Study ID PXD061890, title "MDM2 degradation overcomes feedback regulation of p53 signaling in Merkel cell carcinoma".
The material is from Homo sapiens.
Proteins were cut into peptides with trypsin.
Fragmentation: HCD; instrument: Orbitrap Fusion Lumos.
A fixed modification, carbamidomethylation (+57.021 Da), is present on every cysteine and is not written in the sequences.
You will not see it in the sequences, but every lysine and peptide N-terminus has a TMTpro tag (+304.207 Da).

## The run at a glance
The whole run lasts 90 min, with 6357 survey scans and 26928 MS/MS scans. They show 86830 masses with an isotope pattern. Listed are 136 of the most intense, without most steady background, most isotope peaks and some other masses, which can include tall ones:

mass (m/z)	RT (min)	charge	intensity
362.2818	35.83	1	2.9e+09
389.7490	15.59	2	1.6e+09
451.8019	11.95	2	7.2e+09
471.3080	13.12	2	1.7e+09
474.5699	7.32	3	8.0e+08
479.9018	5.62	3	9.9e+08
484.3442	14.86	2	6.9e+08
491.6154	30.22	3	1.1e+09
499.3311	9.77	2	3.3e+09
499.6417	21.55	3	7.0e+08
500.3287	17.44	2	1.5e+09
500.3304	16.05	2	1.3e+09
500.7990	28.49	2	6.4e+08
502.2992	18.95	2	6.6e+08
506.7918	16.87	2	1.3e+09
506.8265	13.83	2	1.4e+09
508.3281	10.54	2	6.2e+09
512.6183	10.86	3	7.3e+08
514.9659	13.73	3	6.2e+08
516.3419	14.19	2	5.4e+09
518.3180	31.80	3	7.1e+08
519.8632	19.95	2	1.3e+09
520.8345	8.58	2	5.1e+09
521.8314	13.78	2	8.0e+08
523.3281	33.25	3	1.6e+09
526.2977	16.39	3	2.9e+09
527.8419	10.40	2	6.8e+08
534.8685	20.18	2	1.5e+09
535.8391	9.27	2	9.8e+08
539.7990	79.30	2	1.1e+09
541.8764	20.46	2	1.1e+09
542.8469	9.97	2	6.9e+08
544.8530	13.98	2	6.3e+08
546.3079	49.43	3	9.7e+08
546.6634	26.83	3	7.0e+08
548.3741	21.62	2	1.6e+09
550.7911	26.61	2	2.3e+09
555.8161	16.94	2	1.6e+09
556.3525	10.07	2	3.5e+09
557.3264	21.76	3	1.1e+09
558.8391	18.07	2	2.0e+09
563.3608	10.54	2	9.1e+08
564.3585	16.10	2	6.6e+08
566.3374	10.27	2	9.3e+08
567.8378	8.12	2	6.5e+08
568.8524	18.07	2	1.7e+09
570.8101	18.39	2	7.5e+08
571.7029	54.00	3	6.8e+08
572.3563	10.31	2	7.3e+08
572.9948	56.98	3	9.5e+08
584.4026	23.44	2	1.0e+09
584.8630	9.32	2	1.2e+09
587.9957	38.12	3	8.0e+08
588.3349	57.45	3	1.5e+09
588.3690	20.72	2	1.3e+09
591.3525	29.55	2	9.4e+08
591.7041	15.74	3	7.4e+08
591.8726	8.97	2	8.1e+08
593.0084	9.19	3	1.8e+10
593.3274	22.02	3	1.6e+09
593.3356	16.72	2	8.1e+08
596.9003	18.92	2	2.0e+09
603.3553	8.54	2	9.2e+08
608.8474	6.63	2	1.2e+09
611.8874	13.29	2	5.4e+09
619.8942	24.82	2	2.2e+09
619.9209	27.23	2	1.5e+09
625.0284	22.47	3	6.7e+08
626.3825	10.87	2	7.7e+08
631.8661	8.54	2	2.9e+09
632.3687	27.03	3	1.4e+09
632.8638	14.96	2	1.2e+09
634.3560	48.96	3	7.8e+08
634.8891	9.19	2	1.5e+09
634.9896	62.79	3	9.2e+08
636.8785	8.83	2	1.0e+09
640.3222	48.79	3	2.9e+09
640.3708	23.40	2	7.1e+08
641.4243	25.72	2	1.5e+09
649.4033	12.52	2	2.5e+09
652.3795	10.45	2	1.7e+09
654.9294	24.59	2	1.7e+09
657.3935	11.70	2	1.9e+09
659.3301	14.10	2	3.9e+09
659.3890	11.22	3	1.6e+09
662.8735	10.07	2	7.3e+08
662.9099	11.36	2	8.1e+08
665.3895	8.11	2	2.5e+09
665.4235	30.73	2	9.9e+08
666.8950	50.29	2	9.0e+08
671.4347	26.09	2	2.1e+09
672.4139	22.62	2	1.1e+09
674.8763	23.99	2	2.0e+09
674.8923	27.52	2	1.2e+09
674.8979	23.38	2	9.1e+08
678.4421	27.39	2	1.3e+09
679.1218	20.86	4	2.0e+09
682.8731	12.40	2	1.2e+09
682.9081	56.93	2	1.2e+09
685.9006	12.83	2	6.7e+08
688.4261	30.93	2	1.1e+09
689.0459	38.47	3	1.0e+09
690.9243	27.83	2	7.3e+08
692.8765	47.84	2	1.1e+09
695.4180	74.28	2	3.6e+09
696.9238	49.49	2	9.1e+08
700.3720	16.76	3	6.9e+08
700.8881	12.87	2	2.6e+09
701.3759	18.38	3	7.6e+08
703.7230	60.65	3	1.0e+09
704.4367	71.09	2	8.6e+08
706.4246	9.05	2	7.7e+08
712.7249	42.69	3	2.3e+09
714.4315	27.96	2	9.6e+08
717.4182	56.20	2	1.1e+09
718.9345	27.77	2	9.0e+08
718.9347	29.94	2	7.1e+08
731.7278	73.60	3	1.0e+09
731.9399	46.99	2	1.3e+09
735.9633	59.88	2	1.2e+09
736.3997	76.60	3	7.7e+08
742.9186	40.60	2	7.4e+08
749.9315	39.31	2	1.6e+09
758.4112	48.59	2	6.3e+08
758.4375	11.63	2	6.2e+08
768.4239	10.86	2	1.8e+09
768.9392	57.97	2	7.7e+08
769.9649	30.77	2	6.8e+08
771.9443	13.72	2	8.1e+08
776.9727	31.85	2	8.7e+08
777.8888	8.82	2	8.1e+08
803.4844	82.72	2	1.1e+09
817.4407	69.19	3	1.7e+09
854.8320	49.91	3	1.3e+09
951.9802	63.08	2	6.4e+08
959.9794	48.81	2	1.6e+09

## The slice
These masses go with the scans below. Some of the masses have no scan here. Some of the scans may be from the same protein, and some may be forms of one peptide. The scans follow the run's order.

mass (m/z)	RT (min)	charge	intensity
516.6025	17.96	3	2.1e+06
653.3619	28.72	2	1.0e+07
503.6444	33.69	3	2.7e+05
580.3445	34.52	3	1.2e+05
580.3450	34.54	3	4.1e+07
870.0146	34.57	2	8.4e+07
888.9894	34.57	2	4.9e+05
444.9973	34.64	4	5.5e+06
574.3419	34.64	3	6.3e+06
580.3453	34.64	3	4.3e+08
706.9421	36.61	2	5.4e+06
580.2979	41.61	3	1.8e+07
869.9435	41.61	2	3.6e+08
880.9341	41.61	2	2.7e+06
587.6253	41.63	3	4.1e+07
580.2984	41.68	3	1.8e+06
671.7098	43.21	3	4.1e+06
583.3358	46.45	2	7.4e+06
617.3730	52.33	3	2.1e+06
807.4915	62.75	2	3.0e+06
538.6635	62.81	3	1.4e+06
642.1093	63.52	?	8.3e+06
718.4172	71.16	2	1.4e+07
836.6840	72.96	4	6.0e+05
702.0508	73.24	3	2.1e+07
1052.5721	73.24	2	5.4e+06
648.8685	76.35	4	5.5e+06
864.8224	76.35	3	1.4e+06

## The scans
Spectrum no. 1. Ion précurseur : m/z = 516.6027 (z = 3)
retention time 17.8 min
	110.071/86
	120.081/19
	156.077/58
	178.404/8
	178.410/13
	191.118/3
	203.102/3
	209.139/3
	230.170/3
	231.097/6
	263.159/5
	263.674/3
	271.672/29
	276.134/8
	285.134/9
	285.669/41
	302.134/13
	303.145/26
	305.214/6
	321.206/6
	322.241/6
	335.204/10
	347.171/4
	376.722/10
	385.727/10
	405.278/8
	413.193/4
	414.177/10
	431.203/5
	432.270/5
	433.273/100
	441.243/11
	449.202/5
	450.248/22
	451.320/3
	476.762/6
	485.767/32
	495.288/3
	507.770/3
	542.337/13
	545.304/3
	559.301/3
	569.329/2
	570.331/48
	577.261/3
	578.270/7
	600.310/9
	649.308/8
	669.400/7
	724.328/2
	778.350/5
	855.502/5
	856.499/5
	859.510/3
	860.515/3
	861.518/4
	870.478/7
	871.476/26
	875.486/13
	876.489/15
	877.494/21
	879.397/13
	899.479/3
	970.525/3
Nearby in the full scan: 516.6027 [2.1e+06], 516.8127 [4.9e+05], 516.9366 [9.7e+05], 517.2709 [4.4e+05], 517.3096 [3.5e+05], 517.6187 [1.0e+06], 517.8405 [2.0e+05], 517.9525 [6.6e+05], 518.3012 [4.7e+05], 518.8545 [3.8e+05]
Ion assignments:
y1+ +H: 156.077
y2+ +F: 303.145
y3+ +Q: 431.203
y4+ +F: 578.270
y5+ +A: 649.308
y6+ +E: 778.350
y7+ +T: 879.397
b1+ +Q: 433.273
b2+ +H: 570.331
b2++: 285.669
b3+ +V: 669.400
b3++: 335.204
b4++ +T: 385.727
b5++ +E: 450.248
b6+ +A: 970.525
b6++: 485.767
b7++ +F: 559.301
y2-H2O+: 285.134
y3-H2O+: 413.193
y3-NH3+: 414.177
b4-H2O++: 376.722
b5-H2O++: 441.243
b6-H2O++: 476.762
a1+: 405.278
a2+: 542.337
internal TE-CO: 203.102
internal TE: 231.097
internal FQ: 276.134
internal TEA: 302.134
internal AFQ: 347.171
internal TEAF: 449.202
H immonium: 110.071
F immonium: 120.081
whole tag: 305.214
Candidates, best first:
1. QHVTEAFQFH | 0.99
From: D-3-phosphoglycerate dehydrogenase (PHGDH, O43175)

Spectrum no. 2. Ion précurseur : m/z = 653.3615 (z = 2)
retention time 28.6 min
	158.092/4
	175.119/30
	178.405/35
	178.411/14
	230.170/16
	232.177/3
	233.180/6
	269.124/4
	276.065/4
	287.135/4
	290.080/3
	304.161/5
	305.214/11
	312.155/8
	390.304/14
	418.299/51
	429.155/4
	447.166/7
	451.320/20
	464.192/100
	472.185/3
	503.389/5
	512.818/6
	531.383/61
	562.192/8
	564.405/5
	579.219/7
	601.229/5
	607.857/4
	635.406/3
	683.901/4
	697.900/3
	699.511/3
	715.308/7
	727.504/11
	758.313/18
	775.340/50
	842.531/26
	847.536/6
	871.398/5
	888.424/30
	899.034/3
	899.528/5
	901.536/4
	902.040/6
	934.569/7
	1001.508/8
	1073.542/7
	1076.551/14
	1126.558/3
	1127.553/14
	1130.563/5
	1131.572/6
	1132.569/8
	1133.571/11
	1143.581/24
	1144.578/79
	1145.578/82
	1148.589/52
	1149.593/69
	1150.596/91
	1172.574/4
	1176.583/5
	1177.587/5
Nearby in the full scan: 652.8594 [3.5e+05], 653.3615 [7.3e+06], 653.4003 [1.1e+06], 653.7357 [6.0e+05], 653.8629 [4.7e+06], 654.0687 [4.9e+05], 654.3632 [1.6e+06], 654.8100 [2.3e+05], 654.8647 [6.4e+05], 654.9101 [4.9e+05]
Ion assignments:
y1+ +R: 175.119
y2+ +E: 304.161
y3+ +C: 464.192
y4+ +D: 579.219
y6+ +PV: 775.340
y7+ +L: 888.424
b1+ +L: 418.299
b2+ +L: 531.383
b4+ +PV: 727.504
b5+ +D: 842.531
y1-NH3+: 158.092
y2-NH3+: 287.135
y3-NH3+: 447.166
y4-NH3+: 562.192
y6-NH3+: 758.313
y7-NH3+: 871.398
a1+: 390.304
a2+: 503.389
a4+: 699.511
internal PVD: 312.155
internal PVDC: 472.185
internal PVDCE: 601.229
whole tag: 305.214
Candidates, best first:
1. LLPVDCER | 0.99
From: LEM domain-containing protein 2 (LEMD2, Q8NC56)

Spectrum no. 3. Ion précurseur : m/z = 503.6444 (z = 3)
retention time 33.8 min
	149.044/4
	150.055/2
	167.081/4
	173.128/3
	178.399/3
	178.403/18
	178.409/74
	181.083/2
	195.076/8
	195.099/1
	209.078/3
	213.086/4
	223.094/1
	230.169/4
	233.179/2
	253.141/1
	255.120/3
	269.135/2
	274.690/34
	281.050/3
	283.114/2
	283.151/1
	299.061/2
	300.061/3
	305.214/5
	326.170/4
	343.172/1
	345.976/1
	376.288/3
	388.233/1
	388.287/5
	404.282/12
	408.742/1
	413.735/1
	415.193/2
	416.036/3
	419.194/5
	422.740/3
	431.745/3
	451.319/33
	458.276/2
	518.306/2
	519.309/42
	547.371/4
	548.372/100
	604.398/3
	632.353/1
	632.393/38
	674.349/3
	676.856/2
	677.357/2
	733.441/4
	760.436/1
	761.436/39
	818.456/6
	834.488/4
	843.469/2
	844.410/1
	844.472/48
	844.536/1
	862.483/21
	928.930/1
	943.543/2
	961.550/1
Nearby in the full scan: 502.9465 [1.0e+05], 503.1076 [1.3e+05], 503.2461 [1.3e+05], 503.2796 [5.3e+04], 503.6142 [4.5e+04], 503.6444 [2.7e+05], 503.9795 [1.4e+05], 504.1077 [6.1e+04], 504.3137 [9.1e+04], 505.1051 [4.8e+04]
Ion assignments:
y1+ +K: 451.319
y2+ +P: 548.372
y2++: 274.690
b1+ +V: 404.282
b2+ +D: 519.309
b3+ +L: 632.393
b4+ +E: 761.436
b5+ +T: 862.483
b6+ +V: 961.550
b5-H2O+: 844.472
b6-H2O+: 943.543
a1+: 376.288
a3+: 604.398
a4+: 733.441
a5+: 834.488
whole tag: 305.214
Candidates, best first:
1. VDLETVPK | 0.99
From: MAP7 domain-containing protein 3 (MAP7D3, Q8IWC1)

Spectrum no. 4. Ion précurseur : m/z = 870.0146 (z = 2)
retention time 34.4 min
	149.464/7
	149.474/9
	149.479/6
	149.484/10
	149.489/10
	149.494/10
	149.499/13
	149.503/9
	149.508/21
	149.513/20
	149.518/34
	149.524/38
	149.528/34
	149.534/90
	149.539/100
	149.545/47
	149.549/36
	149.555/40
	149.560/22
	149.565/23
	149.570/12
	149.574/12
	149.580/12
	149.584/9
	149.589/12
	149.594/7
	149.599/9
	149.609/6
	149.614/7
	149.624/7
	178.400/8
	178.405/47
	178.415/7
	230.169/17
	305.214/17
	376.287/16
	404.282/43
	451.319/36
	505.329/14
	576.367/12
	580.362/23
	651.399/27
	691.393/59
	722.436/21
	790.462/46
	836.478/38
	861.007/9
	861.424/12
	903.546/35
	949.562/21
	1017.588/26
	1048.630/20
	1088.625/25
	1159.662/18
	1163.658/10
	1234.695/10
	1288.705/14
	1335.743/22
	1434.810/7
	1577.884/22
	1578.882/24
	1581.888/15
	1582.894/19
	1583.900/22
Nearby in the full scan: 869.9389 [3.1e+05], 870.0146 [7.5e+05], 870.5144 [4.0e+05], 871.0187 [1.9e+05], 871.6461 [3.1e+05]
Ion assignments:
y1+ +K: 451.319
y2+ +E: 580.362
y3+ +A: 651.399
y4+ +A: 722.436
y5+ +N: 836.478
y6+ +I: 949.562
y7+ +V: 1048.630
y8+ +D: 1163.658
y9+ +A: 1234.695
y10+ +T: 1335.743
b1+ +V: 404.282
b2+ +T: 505.329
b3+ +A: 576.367
b4+ +D: 691.393
b5+ +V: 790.462
b6+ +I: 903.546
b7+ +N: 1017.588
b8+ +A: 1088.625
b9+ +A: 1159.662
b10+ +E: 1288.705
a1+: 376.287
precursor-H2O++: 861.007
whole tag: 305.214
Candidates, best first:
1. VTADVINAAEK | 0.99
From: D-3-phosphoglycerate dehydrogenase (PHGDH, O43175)

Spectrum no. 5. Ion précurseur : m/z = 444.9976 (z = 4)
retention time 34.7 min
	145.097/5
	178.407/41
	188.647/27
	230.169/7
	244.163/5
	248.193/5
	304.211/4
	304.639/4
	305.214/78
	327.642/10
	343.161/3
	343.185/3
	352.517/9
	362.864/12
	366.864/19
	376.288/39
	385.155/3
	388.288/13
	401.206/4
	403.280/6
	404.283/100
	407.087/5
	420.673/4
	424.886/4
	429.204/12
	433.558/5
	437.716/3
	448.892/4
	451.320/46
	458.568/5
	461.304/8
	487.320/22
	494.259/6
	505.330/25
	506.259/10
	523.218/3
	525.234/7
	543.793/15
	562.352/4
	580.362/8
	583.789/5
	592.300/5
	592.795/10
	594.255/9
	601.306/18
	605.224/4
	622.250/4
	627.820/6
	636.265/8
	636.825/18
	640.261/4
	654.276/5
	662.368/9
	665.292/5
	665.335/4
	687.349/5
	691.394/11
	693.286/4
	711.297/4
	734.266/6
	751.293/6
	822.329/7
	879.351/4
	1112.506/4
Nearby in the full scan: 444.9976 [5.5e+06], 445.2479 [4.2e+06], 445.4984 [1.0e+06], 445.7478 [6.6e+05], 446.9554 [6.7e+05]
Relative to scan 4, this peptide measures about 37.95 Da heavier. Recurring here: scan 4's b1+, b2+, b4+ and y1+.
Ion assignments:
y1+ +K: 451.320
y5++: 437.716
y6++ +I: 494.259
y7++ +V: 543.793
y8++ +D: 601.306
y9++ +A: 636.825
y10++ +T: 687.349
b1+ +V: 404.283
b2+ +T: 505.330
b4+ +AD: 691.394
y5-NH3++: 429.204
y8-H2O++: 592.300
y8-NH3++: 592.795
y9-H2O++: 627.820
b2-H2O+: 487.320
a1+: 376.288
whole tag: 305.214
Candidates, best first:
1. VTADVINAAEK, carrying a calcium ion in place of two protons (+37.947 Da) at an undetermined site | 0.90
From: D-3-phosphoglycerate dehydrogenase (PHGDH, O43175)

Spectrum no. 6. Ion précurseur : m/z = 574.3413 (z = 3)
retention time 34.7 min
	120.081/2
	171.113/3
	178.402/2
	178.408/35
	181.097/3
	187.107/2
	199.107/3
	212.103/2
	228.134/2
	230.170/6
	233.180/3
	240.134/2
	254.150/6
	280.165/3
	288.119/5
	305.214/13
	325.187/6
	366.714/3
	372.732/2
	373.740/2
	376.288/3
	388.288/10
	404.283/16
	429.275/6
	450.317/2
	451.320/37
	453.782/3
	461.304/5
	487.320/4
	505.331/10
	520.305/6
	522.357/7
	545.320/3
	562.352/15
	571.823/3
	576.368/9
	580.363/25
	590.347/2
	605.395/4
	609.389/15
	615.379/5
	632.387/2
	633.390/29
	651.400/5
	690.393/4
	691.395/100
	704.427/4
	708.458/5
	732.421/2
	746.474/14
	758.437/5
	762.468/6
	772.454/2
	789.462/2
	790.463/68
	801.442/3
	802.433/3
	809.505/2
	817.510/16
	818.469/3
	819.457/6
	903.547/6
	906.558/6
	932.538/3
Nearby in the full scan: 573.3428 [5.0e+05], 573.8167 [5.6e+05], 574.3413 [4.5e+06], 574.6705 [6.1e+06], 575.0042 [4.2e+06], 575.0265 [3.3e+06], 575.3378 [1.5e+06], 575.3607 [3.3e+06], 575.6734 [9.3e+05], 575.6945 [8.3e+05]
Ion assignments: none
Candidates, best first: no peptide assigned

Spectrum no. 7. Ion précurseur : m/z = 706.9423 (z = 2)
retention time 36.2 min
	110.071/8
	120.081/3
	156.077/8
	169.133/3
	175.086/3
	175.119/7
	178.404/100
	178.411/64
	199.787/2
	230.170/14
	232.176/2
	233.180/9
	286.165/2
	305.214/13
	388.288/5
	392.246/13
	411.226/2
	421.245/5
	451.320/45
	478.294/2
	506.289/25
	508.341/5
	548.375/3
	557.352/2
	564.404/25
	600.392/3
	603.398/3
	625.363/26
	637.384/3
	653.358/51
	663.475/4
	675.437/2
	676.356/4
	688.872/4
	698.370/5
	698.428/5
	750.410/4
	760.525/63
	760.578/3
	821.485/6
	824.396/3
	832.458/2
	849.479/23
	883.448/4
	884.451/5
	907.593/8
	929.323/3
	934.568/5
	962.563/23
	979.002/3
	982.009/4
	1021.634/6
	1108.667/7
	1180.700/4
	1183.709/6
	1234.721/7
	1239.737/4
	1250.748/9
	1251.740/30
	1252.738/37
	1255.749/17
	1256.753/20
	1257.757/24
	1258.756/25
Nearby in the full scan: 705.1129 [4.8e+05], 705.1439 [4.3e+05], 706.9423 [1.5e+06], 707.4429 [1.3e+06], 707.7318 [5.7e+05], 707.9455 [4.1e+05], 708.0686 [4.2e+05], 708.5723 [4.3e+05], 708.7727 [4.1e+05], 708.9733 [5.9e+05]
Ion assignments:
y1+ +K: 451.320
y2+ +I: 564.404
y3+ +V: 663.475
y4+ +P: 760.525
y5+ +F: 907.593
y6+ +N: 1021.634
b1+ +S: 392.246
b2+ +N: 506.289
b3+ +F: 653.358
b4+ +P: 750.410
b5+ +V: 849.479
b6+ +I: 962.563
b5-NH3+: 832.458
a2+: 478.294
a3+: 625.363
a5+: 821.485
a6+: 934.568
precursor-NH3++: 698.428
F immonium: 120.081
whole tag: 305.214
Candidates, best first:
1. SNFPVIK | 0.99
From: U3 small nucleolar RNA-associated protein 18 homolog (UTP18, Q9Y5J1)

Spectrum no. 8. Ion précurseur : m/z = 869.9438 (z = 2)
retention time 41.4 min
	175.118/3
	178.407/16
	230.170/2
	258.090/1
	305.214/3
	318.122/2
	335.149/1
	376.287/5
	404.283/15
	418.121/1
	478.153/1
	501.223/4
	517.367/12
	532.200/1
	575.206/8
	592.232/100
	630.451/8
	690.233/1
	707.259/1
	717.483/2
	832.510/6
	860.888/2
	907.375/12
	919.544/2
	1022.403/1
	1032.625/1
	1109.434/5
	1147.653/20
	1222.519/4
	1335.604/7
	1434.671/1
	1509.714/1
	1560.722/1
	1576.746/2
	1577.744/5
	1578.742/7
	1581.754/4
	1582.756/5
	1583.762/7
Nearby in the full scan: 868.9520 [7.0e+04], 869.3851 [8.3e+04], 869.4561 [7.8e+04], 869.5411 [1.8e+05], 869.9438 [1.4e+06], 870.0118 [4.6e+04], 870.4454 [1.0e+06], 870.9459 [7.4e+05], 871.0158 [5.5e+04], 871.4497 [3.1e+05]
Ion assignments:
y1+ +R: 175.118
y2+ +C: 335.149
y4+ +PC: 592.232
y5+ +D: 707.259
y7+ +SL: 907.375
y8+ +D: 1022.403
y9+ +S: 1109.434
y10+ +I: 1222.519
y11+ +L: 1335.604
b1+ +V: 404.283
b2+ +L: 517.367
b3+ +I: 630.451
b4+ +S: 717.483
b5+ +D: 832.510
b6+ +S: 919.544
b7+ +L: 1032.625
b8+ +D: 1147.653
y2-NH3+: 318.122
y3-NH3+: 478.153
y4-NH3+: 575.206
y5-NH3+: 690.233
a1+: 376.287
internal PC: 258.090
internal PCC: 418.121
whole tag: 305.214
Candidates, best first:
1. VLISDSLDPCCR | 0.99
From: D-3-phosphoglycerate dehydrogenase (PHGDH, O43175)

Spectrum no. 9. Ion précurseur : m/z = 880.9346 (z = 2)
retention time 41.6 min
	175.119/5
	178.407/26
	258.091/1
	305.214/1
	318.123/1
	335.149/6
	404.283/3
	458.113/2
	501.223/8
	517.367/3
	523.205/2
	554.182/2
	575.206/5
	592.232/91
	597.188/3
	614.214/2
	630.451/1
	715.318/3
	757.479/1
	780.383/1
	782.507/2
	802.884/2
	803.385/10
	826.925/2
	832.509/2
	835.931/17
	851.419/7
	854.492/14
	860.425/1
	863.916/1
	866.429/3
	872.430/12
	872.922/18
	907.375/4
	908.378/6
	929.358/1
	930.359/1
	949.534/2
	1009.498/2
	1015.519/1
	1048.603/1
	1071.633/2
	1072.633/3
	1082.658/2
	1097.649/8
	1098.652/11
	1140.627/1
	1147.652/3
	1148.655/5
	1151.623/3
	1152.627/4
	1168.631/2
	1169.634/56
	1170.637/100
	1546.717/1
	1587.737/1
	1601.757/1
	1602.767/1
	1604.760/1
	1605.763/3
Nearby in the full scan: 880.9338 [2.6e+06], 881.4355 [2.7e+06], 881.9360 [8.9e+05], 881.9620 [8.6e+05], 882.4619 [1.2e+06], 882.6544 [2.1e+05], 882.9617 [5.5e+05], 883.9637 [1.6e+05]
Compared with scan 8, the neutral mass is about 21.98 Da heavier. Recurring here: scan 8's b1+, b2+, b3+, y1+, y2+, y4+ and y7+. Shifted by that mass: scan 8's b5+ to 854.492, b8+ to 1169.634.
Ion assignments:
y1+ +R: 175.119
y2+ +C: 335.149
y4+ +PC: 592.232
y7+ +SLD: 907.375
b1+ +V: 404.283
b2+ +L: 517.367
b3+ +I: 630.451
b5+ +SD[+21.9819]: 854.492
b8+ +SLD: 1169.634
y2-NH3+: 318.123
y4-NH3+: 575.206
b8-H2O+: 1151.623
internal PC: 258.091
whole tag: 305.214
b8-H2O+ isotope: 1152.627
Candidates, best first:
1. VLISDSLDPCCR and a sodium ion in place of a proton (+21.982 Da), position not fixed by the fragments | 0.90
From: D-3-phosphoglycerate dehydrogenase (PHGDH, O43175)

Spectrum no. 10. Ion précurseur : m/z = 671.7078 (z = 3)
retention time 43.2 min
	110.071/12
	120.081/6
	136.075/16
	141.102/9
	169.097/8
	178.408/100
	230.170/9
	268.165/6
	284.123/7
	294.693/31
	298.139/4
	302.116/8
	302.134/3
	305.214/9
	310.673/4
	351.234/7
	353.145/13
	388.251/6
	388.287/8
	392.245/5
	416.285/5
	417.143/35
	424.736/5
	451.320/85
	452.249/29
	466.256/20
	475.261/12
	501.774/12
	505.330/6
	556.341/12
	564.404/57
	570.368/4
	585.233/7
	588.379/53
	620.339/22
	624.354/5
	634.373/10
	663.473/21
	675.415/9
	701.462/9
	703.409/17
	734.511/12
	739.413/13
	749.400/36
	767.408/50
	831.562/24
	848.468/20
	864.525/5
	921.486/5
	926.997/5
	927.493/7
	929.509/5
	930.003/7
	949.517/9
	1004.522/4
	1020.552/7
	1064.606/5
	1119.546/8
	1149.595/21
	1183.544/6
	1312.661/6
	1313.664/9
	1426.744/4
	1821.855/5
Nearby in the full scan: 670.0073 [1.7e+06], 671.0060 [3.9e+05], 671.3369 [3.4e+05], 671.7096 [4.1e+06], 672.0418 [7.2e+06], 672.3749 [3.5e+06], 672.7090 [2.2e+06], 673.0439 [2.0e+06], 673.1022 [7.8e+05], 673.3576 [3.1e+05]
Ion assignments:
y1+ +K: 451.320
y2+ +H: 588.379
y2++: 294.693
y3+ +I: 701.462
y3++: 351.234
y4+ +Y: 864.525
y6+ +AE: 1064.606
b1+ +S: 392.245
b2+ +L: 505.330
b3+ +E: 634.373
b4+ +D: 749.400
b5+ +V: 848.468
b6+ +T: 949.517
b7+ +A: 1020.552
b8+ +E: 1149.595
b9+ +Y: 1312.661
y2-H2O+: 570.368
y8-NH3++: 624.354
internal TAE-H2O: 284.123
internal TAE: 302.134
H immonium: 110.071
Y immonium: 136.075
whole tag: 305.214
Candidates, best first:
1. SLEDVTAEYIHK | 0.99
From: Ankycorbin (RAI14, Q9P0K7)

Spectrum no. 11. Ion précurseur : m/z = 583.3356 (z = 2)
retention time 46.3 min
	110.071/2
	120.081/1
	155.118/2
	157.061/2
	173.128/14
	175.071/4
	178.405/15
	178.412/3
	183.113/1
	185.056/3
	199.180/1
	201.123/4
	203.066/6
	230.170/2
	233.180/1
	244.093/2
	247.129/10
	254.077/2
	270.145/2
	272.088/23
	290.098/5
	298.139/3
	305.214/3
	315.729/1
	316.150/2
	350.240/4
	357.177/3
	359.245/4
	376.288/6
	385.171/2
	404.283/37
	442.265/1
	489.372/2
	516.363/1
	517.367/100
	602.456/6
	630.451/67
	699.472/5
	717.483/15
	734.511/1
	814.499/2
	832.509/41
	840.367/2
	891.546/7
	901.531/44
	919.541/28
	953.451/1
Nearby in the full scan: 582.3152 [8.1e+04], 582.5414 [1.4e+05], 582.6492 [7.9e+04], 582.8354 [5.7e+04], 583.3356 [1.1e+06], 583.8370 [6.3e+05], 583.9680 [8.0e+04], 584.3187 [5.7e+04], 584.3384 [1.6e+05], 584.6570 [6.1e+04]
Compared with scan 8, this peptide measures about 573.22 Da lighter. Shared peaks include that scan's b1+, b2+, b3+, b4+, b5+ and b6+.
Ion assignments:
y2+ +LD: 247.129
b1+ +V: 404.283
b2+ +L: 517.367
b3+ +I: 630.451
b4+ +S: 717.483
b5+ +D: 832.509
b6+ +S: 919.541
y3-H2O+: 316.150
b4-H2O+: 699.472
b5-H2O+: 814.499
b6-H2O+: 901.531
a1+: 376.288
a2+: 489.372
a3+: 602.456
a6+: 891.546
internal IS-CO: 173.128
internal SD-CO: 175.071
internal IS-H2O: 183.113
internal SD-H2O: 185.056
internal IS: 201.123
internal SD: 203.066
internal SDS-H2O: 272.088
internal SDS: 290.098
whole tag: 305.214
Candidates, best first:
1. VLISDSLD | 0.99
From: D-3-phosphoglycerate dehydrogenase (PHGDH, O43175)

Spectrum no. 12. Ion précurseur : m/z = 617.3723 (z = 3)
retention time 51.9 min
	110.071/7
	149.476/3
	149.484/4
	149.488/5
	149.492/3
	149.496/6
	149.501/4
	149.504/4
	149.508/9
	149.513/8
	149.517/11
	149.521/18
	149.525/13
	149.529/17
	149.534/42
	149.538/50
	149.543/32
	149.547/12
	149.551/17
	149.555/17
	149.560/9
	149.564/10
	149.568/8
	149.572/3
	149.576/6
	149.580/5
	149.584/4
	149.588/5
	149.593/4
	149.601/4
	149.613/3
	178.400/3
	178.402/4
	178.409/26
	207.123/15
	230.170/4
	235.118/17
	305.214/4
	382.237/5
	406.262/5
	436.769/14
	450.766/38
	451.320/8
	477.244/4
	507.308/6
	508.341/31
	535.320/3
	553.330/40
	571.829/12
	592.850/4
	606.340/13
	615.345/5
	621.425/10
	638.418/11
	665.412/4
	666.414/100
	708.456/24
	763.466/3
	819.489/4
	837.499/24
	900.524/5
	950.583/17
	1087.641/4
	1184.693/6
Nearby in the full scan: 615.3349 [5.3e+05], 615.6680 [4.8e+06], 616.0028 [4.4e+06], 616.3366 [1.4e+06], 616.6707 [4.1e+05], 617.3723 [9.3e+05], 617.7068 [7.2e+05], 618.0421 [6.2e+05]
Ion assignments:
y1+ +K: 451.320
y2+ +G: 508.341
y3+ +L: 621.425
y4+ +S: 708.456
y5+ +E: 837.499
y6+ +L: 950.583
y7+ +H: 1087.641
y8+ +P: 1184.693
y8++: 592.850
b1+ +T: 406.262
b2+ +F: 553.330
b3+ +I: 666.414
b4+ +P: 763.466
b5+ +H: 900.524
b5++: 450.766
b6++ +L: 507.308
b7++ +E: 571.829
b8++ +S: 615.345
y5-H2O+: 819.489
b2-H2O+: 535.320
b8-H2O++: 606.340
a3+: 638.418
internal PH-CO: 207.123
internal PH: 235.118
internal PHLE: 477.244
H immonium: 110.071
whole tag: 305.214
Candidates, best first:
1. TFIPHLESLGK | 0.99
From: Dimethyladenosine transferase 2, mitochondrial (TFB2M, Q9H5Q4)

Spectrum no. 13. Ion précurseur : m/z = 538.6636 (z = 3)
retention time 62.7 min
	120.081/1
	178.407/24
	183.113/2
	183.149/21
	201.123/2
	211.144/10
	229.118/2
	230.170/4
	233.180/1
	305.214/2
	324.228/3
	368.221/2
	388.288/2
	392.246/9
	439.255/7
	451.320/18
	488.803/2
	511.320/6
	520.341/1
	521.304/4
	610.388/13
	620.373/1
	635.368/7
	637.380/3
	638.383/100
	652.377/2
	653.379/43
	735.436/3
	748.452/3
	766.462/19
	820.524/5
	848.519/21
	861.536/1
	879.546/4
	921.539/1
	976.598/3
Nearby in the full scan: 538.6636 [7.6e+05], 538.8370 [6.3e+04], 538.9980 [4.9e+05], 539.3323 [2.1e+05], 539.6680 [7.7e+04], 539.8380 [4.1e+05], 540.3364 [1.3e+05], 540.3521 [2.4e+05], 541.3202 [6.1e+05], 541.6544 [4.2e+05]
Ion assignments:
y1+ +K: 451.320
y3+ +DS: 653.379
y4+ +L: 766.462
y5+ +L: 879.546
y6+ +P: 976.598
y6++: 488.803
b1+ +S: 392.246
b3+ +FV: 638.383
b4+ +P: 735.436
b5+ +L: 848.519
y2-H2O+: 520.341
y3-H2O+: 635.368
y4-H2O+: 748.452
y5-H2O+: 861.536
b2-H2O+: 521.304
b3-H2O+: 620.373
a2+: 511.320
a3+: 610.388
a5+: 820.524
internal PL-CO: 183.149
internal LD-CO: 201.123
internal PL: 211.144
internal LD: 229.118
internal PLL: 324.228
internal PLLD: 439.255
F immonium: 120.081
whole tag: 305.214
Candidates, best first:
1. SFVPLLDSK | 0.99
From: Cytoplasmic dynein 2 intermediate chain 1 (DYNC2I1, Q8WVS4)

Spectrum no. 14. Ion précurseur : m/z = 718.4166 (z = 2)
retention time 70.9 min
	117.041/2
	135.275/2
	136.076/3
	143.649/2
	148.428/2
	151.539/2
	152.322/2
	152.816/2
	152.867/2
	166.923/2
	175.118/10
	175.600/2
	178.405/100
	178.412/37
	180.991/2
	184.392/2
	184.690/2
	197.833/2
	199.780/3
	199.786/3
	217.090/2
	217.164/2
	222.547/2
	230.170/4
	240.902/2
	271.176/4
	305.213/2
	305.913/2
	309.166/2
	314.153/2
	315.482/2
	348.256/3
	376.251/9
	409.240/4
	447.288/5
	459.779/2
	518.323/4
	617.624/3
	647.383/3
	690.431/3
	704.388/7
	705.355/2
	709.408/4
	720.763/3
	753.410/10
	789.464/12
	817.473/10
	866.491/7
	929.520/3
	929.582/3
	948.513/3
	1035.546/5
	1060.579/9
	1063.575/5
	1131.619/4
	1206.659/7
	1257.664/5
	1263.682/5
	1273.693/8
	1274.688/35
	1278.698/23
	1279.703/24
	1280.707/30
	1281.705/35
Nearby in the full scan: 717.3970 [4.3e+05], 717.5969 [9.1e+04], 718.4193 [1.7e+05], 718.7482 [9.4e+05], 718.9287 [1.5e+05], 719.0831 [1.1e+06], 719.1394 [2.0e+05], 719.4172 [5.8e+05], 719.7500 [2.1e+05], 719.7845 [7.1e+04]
Ion assignments:
y1+ +R: 175.118
y7+: 789.464
y10+ +AAE: 1060.579
b1+ +A: 376.251
b2+ +A: 447.288
b3+ +A: 518.323
b5+ +EG: 704.388
b6+ +L: 817.473
b7+ +M: 948.513
b8+ +S: 1035.546
y2-NH3+: 271.176
a1+: 348.256
precursor-H2O++: 709.408
whole tag: 305.213
Candidates, best first:
1. AAAEGLMSLLR | 0.99
From: Cell division cycle protein 27 homolog (CDC27, P30260)

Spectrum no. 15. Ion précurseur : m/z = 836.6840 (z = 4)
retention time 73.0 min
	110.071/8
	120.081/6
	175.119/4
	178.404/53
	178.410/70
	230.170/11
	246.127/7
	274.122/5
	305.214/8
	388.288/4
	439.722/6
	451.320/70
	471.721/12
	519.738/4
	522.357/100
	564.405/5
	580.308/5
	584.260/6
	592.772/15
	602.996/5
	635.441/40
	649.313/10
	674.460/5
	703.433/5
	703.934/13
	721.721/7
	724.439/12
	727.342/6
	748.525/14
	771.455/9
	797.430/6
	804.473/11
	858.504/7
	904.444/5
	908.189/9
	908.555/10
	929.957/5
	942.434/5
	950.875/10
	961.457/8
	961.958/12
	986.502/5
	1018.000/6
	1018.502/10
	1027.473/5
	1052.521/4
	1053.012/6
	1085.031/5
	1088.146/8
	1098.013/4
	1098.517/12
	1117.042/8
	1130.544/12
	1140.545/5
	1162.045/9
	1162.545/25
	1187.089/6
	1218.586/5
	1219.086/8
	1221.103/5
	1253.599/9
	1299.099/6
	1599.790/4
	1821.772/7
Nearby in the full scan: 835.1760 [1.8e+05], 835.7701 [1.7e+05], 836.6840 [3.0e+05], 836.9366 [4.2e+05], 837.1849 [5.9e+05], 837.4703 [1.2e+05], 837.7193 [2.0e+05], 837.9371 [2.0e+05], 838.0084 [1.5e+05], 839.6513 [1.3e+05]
Ion assignments:
y1+ +K: 451.320
y2+ +A: 522.357
y3+ +L: 635.441
y4+ +L: 748.525
y5+ +C: 908.555
b2+ +M[+15.9949]Q: 580.308
b3+ +M[+15.9949]: 727.342
b5+ +NT: 942.434
b14++: 961.457
b15++ +L: 1018.000
b16++ +C: 1098.013
b17++ +Q: 1162.045
b18++ +L: 1218.586
H immonium: 110.071
whole tag: 305.214
b14++ isotope: 961.958
b15++ isotope: 1018.502
b18++ isotope: 1219.086
Candidates, best first:
1. M[+15.9949]QM[+15.9949]NTNQLTSIHADLCQLCLLAK | 0.99
From: COP9 signalosome complex subunit 3 (COPS3, Q9UNS2)

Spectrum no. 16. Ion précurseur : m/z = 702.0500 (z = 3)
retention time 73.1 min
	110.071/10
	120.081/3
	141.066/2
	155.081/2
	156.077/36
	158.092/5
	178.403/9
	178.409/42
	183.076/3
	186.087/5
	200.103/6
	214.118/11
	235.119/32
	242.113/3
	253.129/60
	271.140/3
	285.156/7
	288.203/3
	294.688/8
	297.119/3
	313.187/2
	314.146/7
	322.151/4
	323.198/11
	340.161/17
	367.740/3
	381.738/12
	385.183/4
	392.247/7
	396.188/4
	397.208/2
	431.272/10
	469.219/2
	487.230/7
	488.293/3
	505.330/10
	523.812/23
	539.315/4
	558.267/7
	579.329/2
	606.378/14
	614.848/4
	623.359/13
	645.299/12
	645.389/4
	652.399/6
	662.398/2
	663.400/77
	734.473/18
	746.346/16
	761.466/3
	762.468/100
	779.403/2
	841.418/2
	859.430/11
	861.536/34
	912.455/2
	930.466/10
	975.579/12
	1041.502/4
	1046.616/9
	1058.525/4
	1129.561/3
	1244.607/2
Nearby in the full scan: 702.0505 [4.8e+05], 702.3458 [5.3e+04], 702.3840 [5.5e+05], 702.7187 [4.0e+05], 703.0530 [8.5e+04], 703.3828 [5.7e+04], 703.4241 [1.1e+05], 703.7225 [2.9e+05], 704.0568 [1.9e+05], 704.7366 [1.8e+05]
Ion assignments:
y1+ +H: 156.077
y2+ +P: 253.129
y3+ +S: 340.161
y4+ +F: 487.230
y5+ +A: 558.267
y6+ +S: 645.299
y7+ +T: 746.346
y8+ +L: 859.430
y9+ +A: 930.466
y10+ +Q: 1058.525
y11+ +A: 1129.561
b1+ +S: 392.247
b2+ +L: 505.330
b3+ +T: 606.378
b4+ +G: 663.400
b5+ +V: 762.468
b6+ +V: 861.536
b7+ +N: 975.579
b8+ +A: 1046.616
y2-H2O+: 235.119
y3-H2O+: 322.151
y4-H2O+: 469.219
y6-H2O++: 314.146
y8-H2O+: 841.418
y9-H2O+: 912.455
y10-NH3+: 1041.502
b4-H2O+: 645.389
a5+: 734.473
internal NA-CO: 158.092
internal NA: 186.087
internal AQ: 200.103
internal VN: 214.118
internal AQA: 271.140
internal VNA: 285.156
internal VVN: 313.187
internal NAQA: 385.183
H immonium: 110.071
F immonium: 120.081
Candidates, best first:
1. SLTGVVNAQALTSAFSPH | 0.99
From: D-3-phosphoglycerate dehydrogenase (PHGDH, O43175)

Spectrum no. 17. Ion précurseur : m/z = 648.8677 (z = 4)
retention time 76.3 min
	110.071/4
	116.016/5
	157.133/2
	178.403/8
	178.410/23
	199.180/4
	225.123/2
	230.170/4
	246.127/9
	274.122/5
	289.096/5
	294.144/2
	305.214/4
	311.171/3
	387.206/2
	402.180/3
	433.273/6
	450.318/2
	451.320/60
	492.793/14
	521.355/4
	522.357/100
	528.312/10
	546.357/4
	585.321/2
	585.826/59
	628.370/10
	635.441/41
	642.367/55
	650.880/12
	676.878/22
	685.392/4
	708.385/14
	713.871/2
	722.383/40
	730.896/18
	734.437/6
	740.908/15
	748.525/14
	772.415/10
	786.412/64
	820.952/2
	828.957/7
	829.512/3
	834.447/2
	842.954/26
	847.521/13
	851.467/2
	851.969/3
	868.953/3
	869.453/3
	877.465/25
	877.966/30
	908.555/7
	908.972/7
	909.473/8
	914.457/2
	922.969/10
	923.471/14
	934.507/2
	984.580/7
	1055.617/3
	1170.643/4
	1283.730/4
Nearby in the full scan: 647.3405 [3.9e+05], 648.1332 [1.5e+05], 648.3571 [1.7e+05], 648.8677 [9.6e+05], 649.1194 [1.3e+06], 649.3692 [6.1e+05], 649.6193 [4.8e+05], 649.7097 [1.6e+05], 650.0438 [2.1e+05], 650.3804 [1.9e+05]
Compared with scan 15, this peptide measures about 751.27 Da lighter. The peaks in common include that scan's y1+, y2+, y3+, y4+ and y5+. Shifted by that mass, divided by the ion's charge: scan 15's b14++ to 585.826 (b8++ here), b15++ to 642.367 (b9++ here), b16++ to 722.383 (b10++ here), b17++ to 786.412 (b11++ here), b18++ to 842.954 (b12++ here).
Ion assignments:
y1+ +K: 451.320
y2+ +A: 522.357
y3+ +L: 635.441
y4+ +L: 748.525
y5+ +C: 908.555
b1+ +Q: 433.273
b2+ +L: 546.357
b4+ +TS: 734.437
b5+ +I: 847.521
b6+ +H: 984.580
b6++: 492.793
b7+ +A: 1055.617
b7++: 528.312
b8+ +D: 1170.643
b8++: 585.826
b9+ +L: 1283.730
b9++: 642.367
b10++ +C: 722.383
b11++ +Q: 786.412
b12++ +L: 842.954
b13++ +C: 922.969
b5-H2O+: 829.512
b10-NH3++: 713.871
b12-NH3++: 834.447
b13-NH3++: 914.457
internal LC-CO: 246.127
internal LC: 274.122
internal CQ: 289.096
internal LCL: 387.206
internal LCQ: 402.180
H immonium: 110.071
whole tag: 305.214
b13++ isotope: 923.471
Candidates, best first:
1. QLTSIHADLCQLCLLAK | 0.99
From: COP9 signalosome complex subunit 3 (COPS3, Q9UNS2)

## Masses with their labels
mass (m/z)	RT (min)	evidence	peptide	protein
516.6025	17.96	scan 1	QHVTEAFQFH	PHGDH
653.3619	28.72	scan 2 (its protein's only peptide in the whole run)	LLPVDCER	LEMD2 (rests on one peptide)
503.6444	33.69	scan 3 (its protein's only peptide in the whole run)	VDLETVPK	MAP7D3 (rests on one peptide)
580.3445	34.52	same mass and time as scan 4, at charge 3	VTADVINAAEK	PHGDH
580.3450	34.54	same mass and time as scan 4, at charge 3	VTADVINAAEK	PHGDH
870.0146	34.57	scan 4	VTADVINAAEK	PHGDH
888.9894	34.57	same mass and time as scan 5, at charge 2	VTADVINAAEK, carrying a calcium ion in place of two protons (+37.947 Da) at an undetermined site	PHGDH
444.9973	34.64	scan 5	VTADVINAAEK with a calcium ion in place of two protons (+37.947 Da) (unlocalised)	PHGDH
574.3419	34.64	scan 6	not assigned	-
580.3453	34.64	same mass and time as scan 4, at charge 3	VTADVINAAEK	PHGDH
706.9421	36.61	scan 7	SNFPVIK	UTP18
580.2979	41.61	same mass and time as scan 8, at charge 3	VLISDSLDPCCR	PHGDH
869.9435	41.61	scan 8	VLISDSLDPCCR	PHGDH
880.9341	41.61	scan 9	VLISDSLDPCCR plus a sodium ion in place of a proton (+21.982 Da), site not determined	PHGDH
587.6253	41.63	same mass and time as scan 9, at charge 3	VLISDSLDPCCR with a sodium ion in place of a proton (+21.982 Da) (unlocalised)	PHGDH
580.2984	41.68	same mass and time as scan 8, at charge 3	VLISDSLDPCCR	PHGDH
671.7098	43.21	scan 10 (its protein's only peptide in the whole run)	SLEDVTAEYIHK	RAI14 (rests on one peptide)
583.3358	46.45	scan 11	VLISDSLD	PHGDH
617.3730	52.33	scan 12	TFIPHLESLGK	TFB2M
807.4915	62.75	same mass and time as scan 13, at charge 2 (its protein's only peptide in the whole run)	SFVPLLDSK	DYNC2I1 (rests on one peptide)
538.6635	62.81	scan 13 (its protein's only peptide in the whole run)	SFVPLLDSK	DYNC2I1 (rests on one peptide)
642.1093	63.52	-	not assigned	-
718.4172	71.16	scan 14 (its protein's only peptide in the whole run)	AAAEGLMSLLR	CDC27 (rests on one peptide)
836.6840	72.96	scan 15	M[+15.9949]QM[+15.9949]NTNQLTSIHADLCQLCLLAK	COPS3
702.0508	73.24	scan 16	SLTGVVNAQALTSAFSPH	PHGDH
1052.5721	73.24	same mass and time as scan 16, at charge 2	SLTGVVNAQALTSAFSPH	PHGDH
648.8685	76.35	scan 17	QLTSIHADLCQLCLLAK	COPS3
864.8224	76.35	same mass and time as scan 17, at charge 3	QLTSIHADLCQLCLLAK	COPS3

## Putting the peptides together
- Scans 1, 4, 5, 8, 9, 11 and 16: 5 peptides of D-3-phosphoglycerate dehydrogenase (PHGDH, O43175). These scans cover residues 9-20, 59-69, 311-328 and 523-532 of its 533 residues.
- Scans 15 and 17: 2 peptides of COP9 signalosome complex subunit 3 (COPS3, Q9UNS2). These scans cover residues 131-153 of its 423 residues.